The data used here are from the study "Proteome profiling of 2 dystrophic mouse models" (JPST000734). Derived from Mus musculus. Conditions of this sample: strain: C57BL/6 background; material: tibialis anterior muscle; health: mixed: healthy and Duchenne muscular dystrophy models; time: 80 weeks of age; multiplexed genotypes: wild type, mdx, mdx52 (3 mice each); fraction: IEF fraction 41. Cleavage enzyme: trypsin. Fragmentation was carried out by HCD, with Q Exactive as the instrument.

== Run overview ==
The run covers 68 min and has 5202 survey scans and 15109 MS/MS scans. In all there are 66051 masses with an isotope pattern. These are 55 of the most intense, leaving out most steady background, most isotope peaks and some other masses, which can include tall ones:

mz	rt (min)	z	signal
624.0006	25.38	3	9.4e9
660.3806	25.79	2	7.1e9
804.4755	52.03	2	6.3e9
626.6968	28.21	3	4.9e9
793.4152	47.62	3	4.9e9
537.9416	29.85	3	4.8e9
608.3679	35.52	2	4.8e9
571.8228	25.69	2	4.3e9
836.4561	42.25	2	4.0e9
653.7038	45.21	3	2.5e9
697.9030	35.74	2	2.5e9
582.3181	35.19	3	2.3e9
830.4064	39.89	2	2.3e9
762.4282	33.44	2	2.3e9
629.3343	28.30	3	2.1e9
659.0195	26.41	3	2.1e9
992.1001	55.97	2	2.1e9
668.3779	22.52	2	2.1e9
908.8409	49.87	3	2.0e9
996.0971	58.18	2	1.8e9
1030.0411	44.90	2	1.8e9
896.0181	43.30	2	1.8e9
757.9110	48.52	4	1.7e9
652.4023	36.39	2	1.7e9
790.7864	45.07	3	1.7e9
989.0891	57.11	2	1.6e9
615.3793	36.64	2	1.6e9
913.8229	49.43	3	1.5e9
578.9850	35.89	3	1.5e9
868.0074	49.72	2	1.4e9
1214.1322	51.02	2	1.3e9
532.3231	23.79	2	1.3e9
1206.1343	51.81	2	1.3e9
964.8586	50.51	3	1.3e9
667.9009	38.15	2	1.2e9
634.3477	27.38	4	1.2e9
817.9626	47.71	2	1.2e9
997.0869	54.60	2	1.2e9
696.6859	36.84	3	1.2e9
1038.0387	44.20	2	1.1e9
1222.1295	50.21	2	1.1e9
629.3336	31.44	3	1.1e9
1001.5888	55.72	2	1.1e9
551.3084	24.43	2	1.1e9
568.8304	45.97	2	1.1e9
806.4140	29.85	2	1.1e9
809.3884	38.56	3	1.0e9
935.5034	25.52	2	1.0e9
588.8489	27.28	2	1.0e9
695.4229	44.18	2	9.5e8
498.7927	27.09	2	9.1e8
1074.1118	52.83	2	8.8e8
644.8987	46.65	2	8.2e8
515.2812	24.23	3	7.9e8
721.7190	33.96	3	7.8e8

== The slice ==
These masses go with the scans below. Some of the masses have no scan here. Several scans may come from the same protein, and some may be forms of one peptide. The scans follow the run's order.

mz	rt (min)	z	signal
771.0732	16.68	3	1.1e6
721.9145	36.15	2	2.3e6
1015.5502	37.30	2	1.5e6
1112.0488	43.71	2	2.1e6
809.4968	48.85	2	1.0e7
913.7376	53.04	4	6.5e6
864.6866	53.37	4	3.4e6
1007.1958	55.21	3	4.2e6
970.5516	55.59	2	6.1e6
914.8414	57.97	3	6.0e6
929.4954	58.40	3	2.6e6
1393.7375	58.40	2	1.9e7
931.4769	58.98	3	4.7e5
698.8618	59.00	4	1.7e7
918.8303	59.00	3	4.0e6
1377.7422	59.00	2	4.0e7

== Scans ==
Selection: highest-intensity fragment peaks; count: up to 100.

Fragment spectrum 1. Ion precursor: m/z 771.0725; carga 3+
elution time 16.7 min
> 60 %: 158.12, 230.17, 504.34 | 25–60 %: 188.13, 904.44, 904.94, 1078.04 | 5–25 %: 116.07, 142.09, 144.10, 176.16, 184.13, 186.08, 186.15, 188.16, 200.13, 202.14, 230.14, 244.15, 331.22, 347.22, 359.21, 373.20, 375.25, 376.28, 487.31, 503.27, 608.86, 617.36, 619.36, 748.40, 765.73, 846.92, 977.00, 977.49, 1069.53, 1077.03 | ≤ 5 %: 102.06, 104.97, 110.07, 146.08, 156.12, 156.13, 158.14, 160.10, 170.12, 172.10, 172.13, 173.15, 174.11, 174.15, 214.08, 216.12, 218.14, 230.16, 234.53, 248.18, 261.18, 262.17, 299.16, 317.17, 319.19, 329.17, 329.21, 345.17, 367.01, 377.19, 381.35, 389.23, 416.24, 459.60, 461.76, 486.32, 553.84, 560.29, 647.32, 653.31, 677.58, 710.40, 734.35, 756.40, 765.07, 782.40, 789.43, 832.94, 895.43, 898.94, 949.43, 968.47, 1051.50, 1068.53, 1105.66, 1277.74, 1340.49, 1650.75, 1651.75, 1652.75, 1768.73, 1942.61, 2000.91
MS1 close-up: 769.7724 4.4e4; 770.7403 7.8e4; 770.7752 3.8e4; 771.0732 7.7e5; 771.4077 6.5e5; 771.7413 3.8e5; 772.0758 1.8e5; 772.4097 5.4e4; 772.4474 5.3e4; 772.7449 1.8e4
Matched peaks: 376.28: y(1) +K[TMT6plex], 504.34: y(2) +Q, 619.36: y(3) +D, 748.40: y(4) +E, 1105.66: y(5) +K[TMT6plex], 617.36: y(6)^2 +Q, 710.40: y(8)^2 +GE, 789.43: y(10)^2 +GT, 832.94: y(11)^2 +S, 977.00: y(15)^2, 359.21: b(1) +[TMT6plex]-E, 416.24: b(2) +G, 503.27: b(3) +S, 560.29: b(4) +G, 647.32: b(5) +S, 734.35: b(6) +S, 782.40: b(12)^2, 846.92: b(13)^2 +E, 904.44: b(14)^2 +D, 968.47: b(15)^2 +Q, 486.32: y(2)-H2O, 487.31: y(2)-NH3, 244.15: y(2)-NH3^2, 608.86: y(6)-NH3^2, 895.43: b(14)-H2O^2, 331.22: a(1), 765.07: parent-H2O^3, 102.06: immonium E, 230.17: tag ion, 904.94: b(14)^2 isotope
Sequence: [TMT6plex]-EGSGSSGTGEQK[TMT6plex]EDQK[TMT6plex]
P(correct): 0.99

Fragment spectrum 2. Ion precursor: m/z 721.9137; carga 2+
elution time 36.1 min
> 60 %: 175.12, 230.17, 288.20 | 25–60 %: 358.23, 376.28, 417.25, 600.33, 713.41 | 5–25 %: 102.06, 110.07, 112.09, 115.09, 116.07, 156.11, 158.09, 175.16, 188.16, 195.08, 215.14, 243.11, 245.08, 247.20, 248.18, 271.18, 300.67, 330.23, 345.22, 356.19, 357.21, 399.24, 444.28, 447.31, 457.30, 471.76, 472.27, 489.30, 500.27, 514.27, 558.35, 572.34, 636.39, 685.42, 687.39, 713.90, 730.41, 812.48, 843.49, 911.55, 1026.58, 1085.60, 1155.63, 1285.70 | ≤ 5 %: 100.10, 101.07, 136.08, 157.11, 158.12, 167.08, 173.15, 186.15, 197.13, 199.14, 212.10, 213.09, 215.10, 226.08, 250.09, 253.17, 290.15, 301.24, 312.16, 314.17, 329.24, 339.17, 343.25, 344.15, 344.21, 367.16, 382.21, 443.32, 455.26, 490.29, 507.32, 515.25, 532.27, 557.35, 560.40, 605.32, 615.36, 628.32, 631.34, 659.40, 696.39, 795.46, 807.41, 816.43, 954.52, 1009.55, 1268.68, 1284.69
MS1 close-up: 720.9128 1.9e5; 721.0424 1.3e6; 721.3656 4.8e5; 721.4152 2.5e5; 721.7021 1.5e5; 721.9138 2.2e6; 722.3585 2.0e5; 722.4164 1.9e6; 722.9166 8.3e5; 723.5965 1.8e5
Matched peaks: 175.12: y(1) +R, 288.20: y(2) +I, 417.25: y(3) +E, 532.27: y(4) +D, 631.34: y(5) +V, 730.41: y(6) +V, 843.49: y(7) +I, 1085.60: y(9) +NQ, 358.23: b(1) +[TMT6plex]-Q, 472.27: b(2) +N, 600.33: b(3) +Q, 713.41: b(4) +I, 812.48: b(5) +V, 911.55: b(6) +V, 1026.58: b(7) +D, 1155.63: b(8) +E, 157.11: y(1)-H2O, 158.09: y(1)-NH3, 271.18: y(2)-NH3, 399.24: y(3)-H2O, 514.27: y(4)-H2O, 515.25: y(4)-NH3, 954.52: y(8)-NH3, 696.39: b(4)-NH3, 795.46: b(5)-NH3, 1009.55: b(7)-NH3, 330.23: a(1), 444.28: a(2), 572.34: a(3), 685.42: a(4), 199.14: internal VV, 215.10: internal VD, 243.11: internal NQ, 245.08: internal DE, 314.17: internal VVD, 344.15: internal VDE, 356.19: internal NQI, 455.26: internal NQIV, 101.07: immonium Q, 102.06: immonium E, 112.09: immonium R-NH3, 230.17: tag ion
Sequence: [TMT6plex]-QNQIVVDEIR
P(correct): 0.99

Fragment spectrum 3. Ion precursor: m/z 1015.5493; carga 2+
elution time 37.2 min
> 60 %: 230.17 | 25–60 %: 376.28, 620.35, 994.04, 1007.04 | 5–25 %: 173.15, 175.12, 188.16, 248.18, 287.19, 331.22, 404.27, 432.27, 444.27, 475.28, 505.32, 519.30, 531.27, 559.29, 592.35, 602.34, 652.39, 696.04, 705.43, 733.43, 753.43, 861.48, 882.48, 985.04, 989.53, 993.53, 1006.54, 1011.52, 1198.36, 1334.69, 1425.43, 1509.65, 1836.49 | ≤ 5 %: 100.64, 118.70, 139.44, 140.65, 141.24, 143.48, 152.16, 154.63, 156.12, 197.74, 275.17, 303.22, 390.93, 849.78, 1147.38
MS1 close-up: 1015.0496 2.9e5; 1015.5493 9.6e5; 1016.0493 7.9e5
Matched peaks: 376.28: y(1) +K[TMT6plex], 505.32: y(2) +E, 652.39: y(3) +F, 753.43: y(4) +T, 882.48: y(5) +E, 1011.52: y(6) +E, 331.22: b(1) +[TMT6plex]-T, 432.27: b(2) +T, 519.30: b(3) +S, 620.35: b(4) +T, 733.43: b(5) +L, 602.34: b(4)-H2O, 303.22: a(1), 404.27: a(2), 592.35: a(4), 705.43: a(5), 1006.54: parent-NH3^2, 230.17: tag ion, 1007.04: parent-NH3^2 isotope
Sequence: [TMT6plex]-TTSTLQ[Deamidated]REETFEK[TMT6plex] with an M+1 precursor
P(correct): 0.65
Other candidates: [TMT6plex]-TTSTLQREETFEK[TMT6plex] with an M+2 precursor [0.25]

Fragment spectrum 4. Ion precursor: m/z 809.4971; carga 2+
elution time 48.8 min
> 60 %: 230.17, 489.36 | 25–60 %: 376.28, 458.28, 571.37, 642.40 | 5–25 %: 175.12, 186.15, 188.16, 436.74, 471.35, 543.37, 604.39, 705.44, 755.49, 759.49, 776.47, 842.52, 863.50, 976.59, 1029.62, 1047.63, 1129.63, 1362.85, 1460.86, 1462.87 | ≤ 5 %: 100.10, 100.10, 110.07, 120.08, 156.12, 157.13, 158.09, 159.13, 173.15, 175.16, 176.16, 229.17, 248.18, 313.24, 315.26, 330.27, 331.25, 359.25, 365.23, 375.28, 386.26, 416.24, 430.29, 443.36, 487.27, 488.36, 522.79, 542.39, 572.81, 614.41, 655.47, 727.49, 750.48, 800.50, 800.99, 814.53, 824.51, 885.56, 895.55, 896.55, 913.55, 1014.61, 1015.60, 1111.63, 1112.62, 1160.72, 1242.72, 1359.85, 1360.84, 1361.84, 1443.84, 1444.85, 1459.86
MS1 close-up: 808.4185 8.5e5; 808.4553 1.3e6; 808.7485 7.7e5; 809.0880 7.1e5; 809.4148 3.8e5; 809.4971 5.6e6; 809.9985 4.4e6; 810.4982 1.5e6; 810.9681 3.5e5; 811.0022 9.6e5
Matched peaks: 376.28: y(1) +K[TMT6plex], 489.36: y(2) +L, 604.39: y(3) +D, 705.44: y(4) +T, 776.47: y(5) +A, 863.50: y(6) +S, 976.59: y(7) +L, 1047.63: y(8) +A, 1160.72: y(9) +I, 458.28: b(1) +[TMT6plex]-K[Succinyl], 571.37: b(2) +I, 642.40: b(3) +A, 755.49: b(4) +L, 842.52: b(5) +S, 913.55: b(6) +A, 1014.61: b(7) +T, 1129.63: b(8) +D, 1242.72: b(9) +L, 359.25: y(1)-NH3, 471.35: y(2)-H2O, 1029.62: y(8)-H2O, 824.51: b(5)-H2O, 895.55: b(6)-H2O, 1111.63: b(8)-H2O, 1112.62: b(8)-NH3, 430.29: a(1), 543.37: a(2), 614.41: a(3), 727.49: a(4), 814.53: a(5), 885.56: a(6), 800.50: parent-H2O^2, 230.17: tag ion, 800.99: parent-H2O^2 isotope
Sequence: [TMT6plex]-K[Succinyl]IALSATDLK[TMT6plex]
P(correct): 0.90

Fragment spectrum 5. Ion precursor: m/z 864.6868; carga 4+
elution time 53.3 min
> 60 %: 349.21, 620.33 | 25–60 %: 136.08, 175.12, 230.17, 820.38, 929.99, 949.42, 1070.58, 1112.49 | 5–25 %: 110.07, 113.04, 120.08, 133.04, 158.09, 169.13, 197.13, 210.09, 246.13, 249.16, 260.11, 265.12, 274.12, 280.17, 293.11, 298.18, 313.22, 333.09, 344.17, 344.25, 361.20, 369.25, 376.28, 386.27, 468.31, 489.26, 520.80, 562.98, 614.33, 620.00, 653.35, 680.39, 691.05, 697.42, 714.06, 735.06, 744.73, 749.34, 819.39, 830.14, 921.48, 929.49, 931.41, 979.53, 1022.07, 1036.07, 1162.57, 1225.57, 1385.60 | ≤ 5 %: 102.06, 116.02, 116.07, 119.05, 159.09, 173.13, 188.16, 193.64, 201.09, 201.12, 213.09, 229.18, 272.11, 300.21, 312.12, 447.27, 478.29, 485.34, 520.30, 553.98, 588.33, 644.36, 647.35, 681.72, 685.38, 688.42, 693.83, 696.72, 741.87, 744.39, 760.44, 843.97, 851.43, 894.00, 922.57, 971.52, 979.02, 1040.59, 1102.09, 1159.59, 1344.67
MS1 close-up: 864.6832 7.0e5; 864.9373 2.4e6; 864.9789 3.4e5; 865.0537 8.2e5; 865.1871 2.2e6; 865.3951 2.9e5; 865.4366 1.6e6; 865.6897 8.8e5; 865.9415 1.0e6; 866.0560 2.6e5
Matched peaks: 175.12: y(1) +R, 361.20: y(2) +W, 489.26: y(3) +Q, 749.34: y(5) +EM, 820.38: y(6) +A, 949.42: y(7) +E, 1112.49: y(8) +Y, 1225.57: y(9) +I, 1385.60: y(10) +C[Carbamidomethyl], 386.27: b(1) +[TMT6plex]-R, 193.64: b(1)^2, 485.34: b(2) +V, 697.42: b(4) +PD, 349.21: b(4)^2, 1040.59: b(7) +ITE, 520.80: b(7)^2, 843.97: b(10)^2 +C[Carbamidomethyl]K[TMT6plex]E, 562.98: b(10)^3, 929.99: b(12)^2 +GD, 620.33: b(12)^3, 979.53: b(13)^2 +V, 653.35: b(13)^3, 1036.07: b(14)^2 +L, 691.05: b(14)^3, 744.39: b(15)^3 +C[Carbamidomethyl], 158.09: y(1)-NH3, 344.17: y(2)-NH3, 931.41: y(7)-H2O, 468.31: b(2)-NH3, 680.39: b(4)-NH3, 447.27: b(6)-H2O^2, 921.48: b(12)-NH3^2, 169.13: internal VP-CO, 197.13: internal VP, 201.09: internal EA, 213.09: internal PD, 246.13: internal LC[Carbamidomethyl]-CO, 260.11: internal MQ, 265.12: internal YE-CO, 274.12: internal LC[Carbamidomethyl], 293.11: internal YE, 102.06: immonium E, 133.04: immonium C(cam), 136.08: immonium Y, 159.09: immonium W, 230.17: tag ion, 744.73: b(15)^3 isotope
Sequence: [TMT6plex]-RVPDITEC[Carbamidomethyl]K[TMT6plex]EGDVLC[Carbamidomethyl]IYEAEMQWR
P(correct): 0.99

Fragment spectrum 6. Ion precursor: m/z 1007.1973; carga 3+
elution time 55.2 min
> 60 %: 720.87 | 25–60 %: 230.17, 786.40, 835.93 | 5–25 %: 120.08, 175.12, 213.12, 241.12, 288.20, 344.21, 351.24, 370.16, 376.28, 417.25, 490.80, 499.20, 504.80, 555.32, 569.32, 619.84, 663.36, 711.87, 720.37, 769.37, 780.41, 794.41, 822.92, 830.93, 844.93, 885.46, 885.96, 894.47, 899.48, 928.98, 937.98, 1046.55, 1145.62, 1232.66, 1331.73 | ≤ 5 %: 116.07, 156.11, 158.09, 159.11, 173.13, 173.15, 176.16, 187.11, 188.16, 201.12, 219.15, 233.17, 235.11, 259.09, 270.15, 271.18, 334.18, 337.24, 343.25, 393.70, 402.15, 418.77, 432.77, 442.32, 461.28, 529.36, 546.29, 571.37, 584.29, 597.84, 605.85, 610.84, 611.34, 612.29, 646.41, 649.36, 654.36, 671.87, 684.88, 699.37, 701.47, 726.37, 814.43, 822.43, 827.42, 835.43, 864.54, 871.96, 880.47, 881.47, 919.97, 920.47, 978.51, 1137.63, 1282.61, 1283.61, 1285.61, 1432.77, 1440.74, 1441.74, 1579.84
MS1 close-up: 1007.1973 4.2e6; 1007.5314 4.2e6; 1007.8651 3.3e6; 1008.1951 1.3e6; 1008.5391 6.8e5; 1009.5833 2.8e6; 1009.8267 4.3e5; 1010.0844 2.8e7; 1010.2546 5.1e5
Matched peaks: 175.12: y(1) +R, 288.20: y(2) +L, 417.25: y(3) +E, 546.29: y(4) +E, 786.40: y(6) +PE[Methyl], 393.70: y(6)^2, 899.48: y(7) +I, 1046.55: y(8) +F, 1145.62: y(9) +V, 1232.66: y(10) +S, 1331.73: y(11) +V, 1432.77: y(12) +T, 1579.84: y(13) +F, 344.21: b(1) +[TMT6plex]-N, 701.47: b(2) +K[TMT6plex], 351.24: b(2)^2, 864.54: b(3) +Y, 432.77: b(3)^2, 461.28: b(4)^2 +G, 504.80: b(5)^2 +S, 1137.63: b(6) +E, 569.32: b(6)^2, 619.84: b(7)^2 +T, 663.36: b(8)^2 +S, 1440.74: b(9) +D, 720.87: b(9)^2, 794.41: b(10)^2 +F, 844.93: b(11)^2 +T, 894.47: b(12)^2 +V, 937.98: b(13)^2 +S, 158.09: y(1)-NH3, 271.18: y(2)-NH3, 769.37: y(6)-NH3, 881.47: y(7)-H2O, 610.84: b(7)-H2O^2, 654.36: b(8)-H2O^2, 711.87: b(9)-H2O^2, 835.93: b(11)-H2O^2, 885.46: b(12)-H2O^2, 928.98: b(13)-H2O^2, 978.51: b(14)-H2O^2, 159.11: internal VS-CO, 173.13: internal TV-CO, 187.11: internal VS, 201.12: internal TV, 213.12: internal PE[Methyl]-CO, 241.12: internal PE[Methyl], 259.09: internal EE, 334.18: internal SVF, 370.16: internal PE[Methyl]E, 402.15: internal E[Methyl]EE, 499.20: internal PE[Methyl]EE, 612.29: internal PE[Methyl]EEL, 120.08: immonium F, 230.17: tag ion, 611.34: b(7)-H2O^2 isotope, 885.96: b(12)-H2O^2 isotope, 1441.74: b(9) isotope
Sequence: [TMT6plex]-NK[TMT6plex]YGSETSDFTVSVFIPE[Methyl]EELR
P(correct): 0.85

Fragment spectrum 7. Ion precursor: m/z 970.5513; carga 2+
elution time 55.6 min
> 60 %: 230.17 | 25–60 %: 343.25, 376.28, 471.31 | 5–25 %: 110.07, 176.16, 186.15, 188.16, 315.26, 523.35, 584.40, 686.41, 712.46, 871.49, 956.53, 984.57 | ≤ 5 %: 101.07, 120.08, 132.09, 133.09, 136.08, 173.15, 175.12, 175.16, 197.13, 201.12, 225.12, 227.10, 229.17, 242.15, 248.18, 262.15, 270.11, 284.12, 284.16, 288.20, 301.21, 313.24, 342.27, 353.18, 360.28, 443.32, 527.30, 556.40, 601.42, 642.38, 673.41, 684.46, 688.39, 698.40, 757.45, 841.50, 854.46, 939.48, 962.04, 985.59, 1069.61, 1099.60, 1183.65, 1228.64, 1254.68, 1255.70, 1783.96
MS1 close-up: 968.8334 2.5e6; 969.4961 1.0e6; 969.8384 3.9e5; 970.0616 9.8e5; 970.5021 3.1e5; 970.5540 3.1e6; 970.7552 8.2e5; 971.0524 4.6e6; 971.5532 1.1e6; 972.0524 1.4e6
Matched peaks: 376.28: y(1) +K[TMT6plex], 523.35: y(2) +F, 686.41: y(3) +Y, 757.45: y(4) +A, 871.49: y(5) +N, 984.57: y(6) +I, 1099.60: y(7) +D, 1228.64: y(8) +E, 343.25: b(1) +[TMT6plex]-I, 471.31: b(2) +Q, 584.40: b(3) +L, 712.46: b(4) +Q, 841.50: b(5) +E, 956.53: b(6) +D, 1069.61: b(7) +I, 1183.65: b(8) +N, 1254.68: b(9) +A, 854.46: y(5)-NH3, 315.26: a(1), 443.32: a(2), 556.40: a(3), 684.46: a(4), 962.04: parent-NH3^2, 242.15: internal QL, 101.07: immonium Q, 120.08: immonium F, 136.08: immonium Y, 230.17: tag ion, 1255.70: b(9) isotope
Sequence: [TMT6plex]-IQLQEDINAYFK[TMT6plex]
P(correct): 0.99

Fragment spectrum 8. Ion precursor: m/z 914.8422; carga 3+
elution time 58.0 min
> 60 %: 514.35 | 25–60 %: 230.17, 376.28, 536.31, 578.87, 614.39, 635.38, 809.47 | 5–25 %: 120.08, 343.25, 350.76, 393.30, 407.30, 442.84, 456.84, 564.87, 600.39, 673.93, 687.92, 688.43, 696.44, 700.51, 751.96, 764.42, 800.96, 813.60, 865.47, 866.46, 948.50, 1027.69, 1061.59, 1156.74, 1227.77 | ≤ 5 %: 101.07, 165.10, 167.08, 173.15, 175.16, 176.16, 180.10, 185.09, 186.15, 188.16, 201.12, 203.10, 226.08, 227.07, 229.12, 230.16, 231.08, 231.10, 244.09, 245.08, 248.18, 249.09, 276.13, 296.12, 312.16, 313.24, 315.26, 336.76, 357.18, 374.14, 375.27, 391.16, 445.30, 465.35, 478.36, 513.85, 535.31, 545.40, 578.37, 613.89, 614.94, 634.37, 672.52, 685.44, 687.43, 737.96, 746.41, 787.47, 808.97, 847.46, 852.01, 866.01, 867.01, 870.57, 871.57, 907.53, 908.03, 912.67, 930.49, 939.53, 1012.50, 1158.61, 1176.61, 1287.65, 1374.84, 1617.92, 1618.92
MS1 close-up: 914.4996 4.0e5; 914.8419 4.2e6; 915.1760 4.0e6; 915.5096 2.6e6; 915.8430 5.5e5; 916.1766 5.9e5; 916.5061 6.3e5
Matched peaks: 376.28: y(1) +K[TMT6plex], 536.31: y(2) +C[Carbamidomethyl], 635.38: y(3) +V, 764.42: y(4) +E, 865.47: y(5) +T, 1012.50: y(6) +M[Oxidation], 343.25: b(1) +[TMT6plex]-L, 700.51: b(2) +K[TMT6plex], 350.76: b(2)^2, 813.60: b(3) +L, 407.30: b(3)^2, 912.67: b(4) +V, 456.84: b(4)^2, 1027.69: b(5) +D, 514.35: b(5)^2, 1156.74: b(6) +E, 578.87: b(6)^2, 1227.77: b(7) +A, 614.39: b(7)^2, 1374.84: b(8) +F, 687.92: b(8)^2, 751.96: b(9)^2 +Q, 1617.92: b(10) +D, 809.47: b(10)^2, 866.01: b(11)^2 +L, 939.53: b(12)^2 +M[Oxidation], 746.41: y(4)-H2O, 847.46: y(5)-H2O, 948.50: y(6)-CH4SO, 1061.59: y(7)-CH4SO, 1176.61: y(8)-CH4SO, 800.96: b(10)-NH3^2, 315.26: a(1), 672.52: a(2), 201.12: internal DL-CO, 203.10: internal TE-CO, 227.07: internal DE-H2O, 229.12: internal DL, 231.08: internal M[Oxidation]T-H2O, 231.10: internal TE, 244.09: internal QD, 245.08: internal DE, 249.09: internal M[Oxidation]T, 276.13: internal FQ, 357.18: internal QDL, 391.16: internal FQD, 685.44: internal K[TMT6plex]LVD, 101.07: immonium Q, 120.08: immonium F, 230.17: tag ion, 688.43: b(8)^2 isotope, 1618.92: b(10) isotope
Sequence: [TMT6plex]-LK[TMT6plex]LVDEAFQDLM[Oxidation]TEVC[Carbamidomethyl]K[TMT6plex]
P(correct): 0.99

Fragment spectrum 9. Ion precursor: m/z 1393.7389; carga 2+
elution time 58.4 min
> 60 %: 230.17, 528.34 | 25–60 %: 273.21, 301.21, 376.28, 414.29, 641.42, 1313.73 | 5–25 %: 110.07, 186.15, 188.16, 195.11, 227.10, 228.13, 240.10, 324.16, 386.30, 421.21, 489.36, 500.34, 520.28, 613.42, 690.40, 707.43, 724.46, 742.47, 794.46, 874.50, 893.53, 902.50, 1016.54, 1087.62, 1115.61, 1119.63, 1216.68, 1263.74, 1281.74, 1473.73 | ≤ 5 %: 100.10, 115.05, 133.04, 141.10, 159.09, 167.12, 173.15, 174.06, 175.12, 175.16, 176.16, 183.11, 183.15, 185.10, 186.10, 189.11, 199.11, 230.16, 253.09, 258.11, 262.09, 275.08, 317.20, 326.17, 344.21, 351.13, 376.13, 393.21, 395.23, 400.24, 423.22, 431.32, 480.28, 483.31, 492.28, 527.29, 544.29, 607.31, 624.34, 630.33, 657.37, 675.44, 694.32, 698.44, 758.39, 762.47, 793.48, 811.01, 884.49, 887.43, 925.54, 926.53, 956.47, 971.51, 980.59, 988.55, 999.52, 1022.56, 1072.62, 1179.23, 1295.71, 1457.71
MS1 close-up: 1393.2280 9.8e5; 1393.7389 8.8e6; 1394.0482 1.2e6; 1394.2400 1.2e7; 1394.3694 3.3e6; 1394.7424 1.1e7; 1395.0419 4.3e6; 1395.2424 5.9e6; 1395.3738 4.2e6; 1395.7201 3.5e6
Matched peaks: 376.28: y(1) +K[TMT6plex], 489.36: y(2) +L, 707.43: y(3) +W[Dioxidation], 794.46: y(4) +S, 893.53: y(5) +V, 1119.63: y(7) +PE, 1216.68: y(8) +P, 1313.73: y(9) +P, 301.21: b(1) +[TMT6plex]-A, 414.29: b(2) +L, 528.34: b(3) +N, 641.42: b(4) +L, 742.47: b(5) +T, 902.50: b(6) +C[Carbamidomethyl], 1016.54: b(7) +N, 1115.61: b(8) +V, 1473.73: b(11) +WGD, 690.40: y(3)-NH3, 1295.71: y(9)-H2O, 724.46: b(5)-H2O, 884.49: b(6)-H2O, 999.52: b(7)-NH3, 273.21: a(1), 386.30: a(2), 500.34: a(3), 613.42: a(4), 874.50: a(6), 988.55: a(7), 1087.62: a(8), 167.12: internal PP-CO, 195.11: internal PP, 199.11: internal PE-CO, 227.10: internal PE, 228.13: internal LN, 262.09: internal TC[Carbamidomethyl], 275.08: internal C[Carbamidomethyl]N, 324.16: internal PPE, 326.17: internal PEV, 376.13: internal TC[Carbamidomethyl]N, 421.21: internal PPPE, 423.22: internal PPEV, 520.28: internal PPPEV, 607.31: internal PPPEVS, 133.04: immonium C(cam), 159.09: immonium W, 230.17: tag ion
Sequence: [TMT6plex]-ALNLTC[Carbamidomethyl]NVWGDPPPEVSW[Dioxidation]LK[TMT6plex]
P(correct): 0.90

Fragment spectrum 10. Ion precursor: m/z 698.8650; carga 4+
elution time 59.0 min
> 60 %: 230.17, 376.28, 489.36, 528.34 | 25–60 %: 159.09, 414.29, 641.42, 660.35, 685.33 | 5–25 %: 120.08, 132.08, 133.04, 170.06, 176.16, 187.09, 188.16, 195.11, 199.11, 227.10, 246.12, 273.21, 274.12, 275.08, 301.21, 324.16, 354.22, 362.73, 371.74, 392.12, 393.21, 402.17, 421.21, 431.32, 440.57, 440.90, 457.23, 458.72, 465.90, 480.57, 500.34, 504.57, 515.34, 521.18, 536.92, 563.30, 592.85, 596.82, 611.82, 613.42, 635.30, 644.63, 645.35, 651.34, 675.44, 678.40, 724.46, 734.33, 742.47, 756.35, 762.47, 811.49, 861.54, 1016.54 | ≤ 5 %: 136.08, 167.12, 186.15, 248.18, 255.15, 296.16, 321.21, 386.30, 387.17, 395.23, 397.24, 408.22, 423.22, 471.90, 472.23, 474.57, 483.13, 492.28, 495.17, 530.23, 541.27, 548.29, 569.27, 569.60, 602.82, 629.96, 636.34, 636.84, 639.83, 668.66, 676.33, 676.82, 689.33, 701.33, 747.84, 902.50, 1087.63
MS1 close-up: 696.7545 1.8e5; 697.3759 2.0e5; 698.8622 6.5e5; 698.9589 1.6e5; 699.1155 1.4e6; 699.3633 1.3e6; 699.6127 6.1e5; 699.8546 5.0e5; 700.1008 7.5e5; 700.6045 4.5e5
Against scan 9, the neutral mass is about 5.97 Da heavier. The peaks in common include scan 9's b(2), b(3), b(4), b(5), b(6), b(7), y(1) and y(2).
Matched peaks: 376.28: y(1) +K[TMT6plex], 489.36: y(2) +L, 675.44: y(3) +W, 762.47: y(4) +S, 861.54: y(5) +V, 563.30: y(7)^2 +PE[Cation:K], 611.82: y(8)^2 +P, 660.35: y(9)^2 +P, 301.21: b(1) +[TMT6plex]-A, 414.29: b(2) +L, 528.34: b(3) +N, 641.42: b(4) +L, 742.47: b(5) +T, 902.50: b(6) +C[Carbamidomethyl], 1016.54: b(7) +N, 602.82: y(8)-H2O^2, 651.34: y(9)-H2O^2, 724.46: b(5)-H2O, 273.21: a(1), 386.30: a(2), 500.34: a(3), 613.42: a(4), 167.12: internal PP-CO, 195.11: internal PP, 246.12: internal SW-CO, 274.12: internal SW, 275.08: internal C[Carbamidomethyl]N, 133.04: immonium C(cam), 159.09: immonium W, 230.17: tag ion
Sequence: [TMT6plex]-ALNLTC[Carbamidomethyl]NVWGDPPPEVSWLK[TMT6plex] + a potassium ion in place of a proton (+37.956 Da) (site open)
P(correct): 0.90

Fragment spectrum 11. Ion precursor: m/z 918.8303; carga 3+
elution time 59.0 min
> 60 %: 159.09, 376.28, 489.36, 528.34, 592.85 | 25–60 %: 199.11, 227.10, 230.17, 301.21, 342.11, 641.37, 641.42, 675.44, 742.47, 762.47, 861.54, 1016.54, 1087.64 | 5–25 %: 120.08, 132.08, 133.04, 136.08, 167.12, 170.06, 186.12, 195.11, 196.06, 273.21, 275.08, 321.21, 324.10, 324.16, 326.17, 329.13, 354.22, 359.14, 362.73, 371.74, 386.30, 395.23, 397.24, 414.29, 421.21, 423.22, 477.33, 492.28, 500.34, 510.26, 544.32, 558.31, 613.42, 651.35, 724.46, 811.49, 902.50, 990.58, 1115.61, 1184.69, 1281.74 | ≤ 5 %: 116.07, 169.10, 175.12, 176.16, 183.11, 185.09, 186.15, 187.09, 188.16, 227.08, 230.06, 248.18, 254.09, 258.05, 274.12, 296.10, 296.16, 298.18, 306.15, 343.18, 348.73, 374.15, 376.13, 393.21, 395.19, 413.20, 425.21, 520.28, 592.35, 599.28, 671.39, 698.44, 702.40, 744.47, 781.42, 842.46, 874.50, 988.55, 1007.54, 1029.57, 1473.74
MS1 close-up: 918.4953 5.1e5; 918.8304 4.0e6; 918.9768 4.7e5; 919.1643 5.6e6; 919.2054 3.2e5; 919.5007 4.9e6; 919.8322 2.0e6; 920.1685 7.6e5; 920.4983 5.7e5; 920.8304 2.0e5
Compared with scan 9, this peptide measures about 31.99 Da lighter. Recurring here: scan 9's b(4), b(5), b(6), b(7), b(8), b(11), y(1) and y(2). Shifted by that mass: that scan's y(3) to 675.44, y(4) to 762.47, y(5) to 861.54, y(7) to 1087.64, y(8) to 1184.69.
Matched peaks: 376.28: y(1) +K[TMT6plex], 489.36: y(2) +L, 675.44: y(3) +W, 762.47: y(4) +S, 861.54: y(5) +V, 990.58: y(6) +E, 1087.64: y(7) +P, 544.32: y(7)^2, 1184.69: y(8) +P, 592.85: y(8)^2, 1281.74: y(9) +P, 641.37: y(9)^2, 301.21: b(1) +[TMT6plex]-A, 414.29: b(2) +L, 528.34: b(3) +N, 641.42: b(4) +L, 742.47: b(5) +T, 902.50: b(6) +C[Carbamidomethyl], 1016.54: b(7) +N, 1115.61: b(8) +V, 1473.74: b(11) +WGD, 744.47: y(4)-H2O, 724.46: b(5)-H2O, 273.21: a(1), 386.30: a(2), 500.34: a(3), 613.42: a(4), 874.50: a(6), 988.55: a(7), 167.12: internal PP-CO, 195.11: internal PP, 199.11: internal PE-CO, 227.10: internal PE, 274.12: internal SW, 275.08: internal C[Carbamidomethyl]N, 306.15: internal PPE-H2O, 324.16: internal PPE, 326.17: internal PEV, 359.14: internal WGD, 374.15: internal C[Carbamidomethyl]NV, 376.13: internal TC[Carbamidomethyl]N, 413.20: internal PEVS, 421.21: internal PPPE, 423.22: internal PPEV, 510.26: internal PPEVS, 520.28: internal PPPEV, 599.28: internal PEVSW, 133.04: immonium C(cam), 159.09: immonium W, 230.17: tag ion
Sequence: [TMT6plex]-ALNLTC[Carbamidomethyl]NVWGDPPPEVSWLK[TMT6plex]
P(correct): 0.99

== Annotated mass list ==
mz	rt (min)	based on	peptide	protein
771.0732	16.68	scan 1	[TMT6plex]-EGSGSSGTGEQK[TMT6plex]EDQK[TMT6plex]	Hspa9
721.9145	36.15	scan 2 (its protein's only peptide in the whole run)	[TMT6plex]-QNQIVVDEIR	Mpo (rests on one peptide)
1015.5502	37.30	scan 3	[TMT6plex]-TTSTLQ[Deamidated]REETFEK[TMT6plex] with an M+1 precursor (uncertain)	Myom1
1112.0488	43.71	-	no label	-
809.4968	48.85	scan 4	[TMT6plex]-K[Succinyl]IALSATDLK[TMT6plex]	Myom1
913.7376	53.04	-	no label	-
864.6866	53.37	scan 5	[TMT6plex]-RVPDITEC[Carbamidomethyl]K[TMT6plex]EGDVLC[Carbamidomethyl]IYEAEMQWR	Ndufb10
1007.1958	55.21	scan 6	[TMT6plex]-NK[TMT6plex]YGSETSDFTVSVFIPE[Methyl]EELR	Myom1
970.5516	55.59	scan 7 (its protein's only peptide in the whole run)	[TMT6plex]-IQLQEDINAYFK[TMT6plex]	Utrn (rests on one peptide)
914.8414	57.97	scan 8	[TMT6plex]-LK[TMT6plex]LVDEAFQDLM[Oxidation]TEVC[Carbamidomethyl]K[TMT6plex]	Myom1
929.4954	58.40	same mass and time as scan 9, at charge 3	[TMT6plex]-ALNLTC[Carbamidomethyl]NVWGDPPPEVSW[Dioxidation]LK[TMT6plex]	Myom1
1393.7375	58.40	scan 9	[TMT6plex]-ALNLTC[Carbamidomethyl]NVWGDPPPEVSW[Dioxidation]LK[TMT6plex]	Myom1
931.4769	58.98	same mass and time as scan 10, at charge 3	[TMT6plex]-ALNLTC[Carbamidomethyl]NVWGDPPPEVSWLK[TMT6plex] plus a potassium ion in place of a proton (+37.956 Da), site not determined	Myom1
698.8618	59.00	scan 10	[TMT6plex]-ALNLTC[Carbamidomethyl]NVWGDPPPEVSWLK[TMT6plex] with a potassium ion in place of a proton (+37.956 Da); the site is not settled	Myom1
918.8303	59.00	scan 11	[TMT6plex]-ALNLTC[Carbamidomethyl]NVWGDPPPEVSWLK[TMT6plex]	Myom1
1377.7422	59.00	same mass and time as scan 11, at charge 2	[TMT6plex]-ALNLTC[Carbamidomethyl]NVWGDPPPEVSWLK[TMT6plex]	Myom1

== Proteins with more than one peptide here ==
- Scans 3, 4, 6, 8, 9, 10 and 11: 5 peptides of Myomesin-1 (Myom1, Q62234). These scans cover residues 207-219, 1423-1449, 1571-1590 and 1632-1653 of its 1667 residues.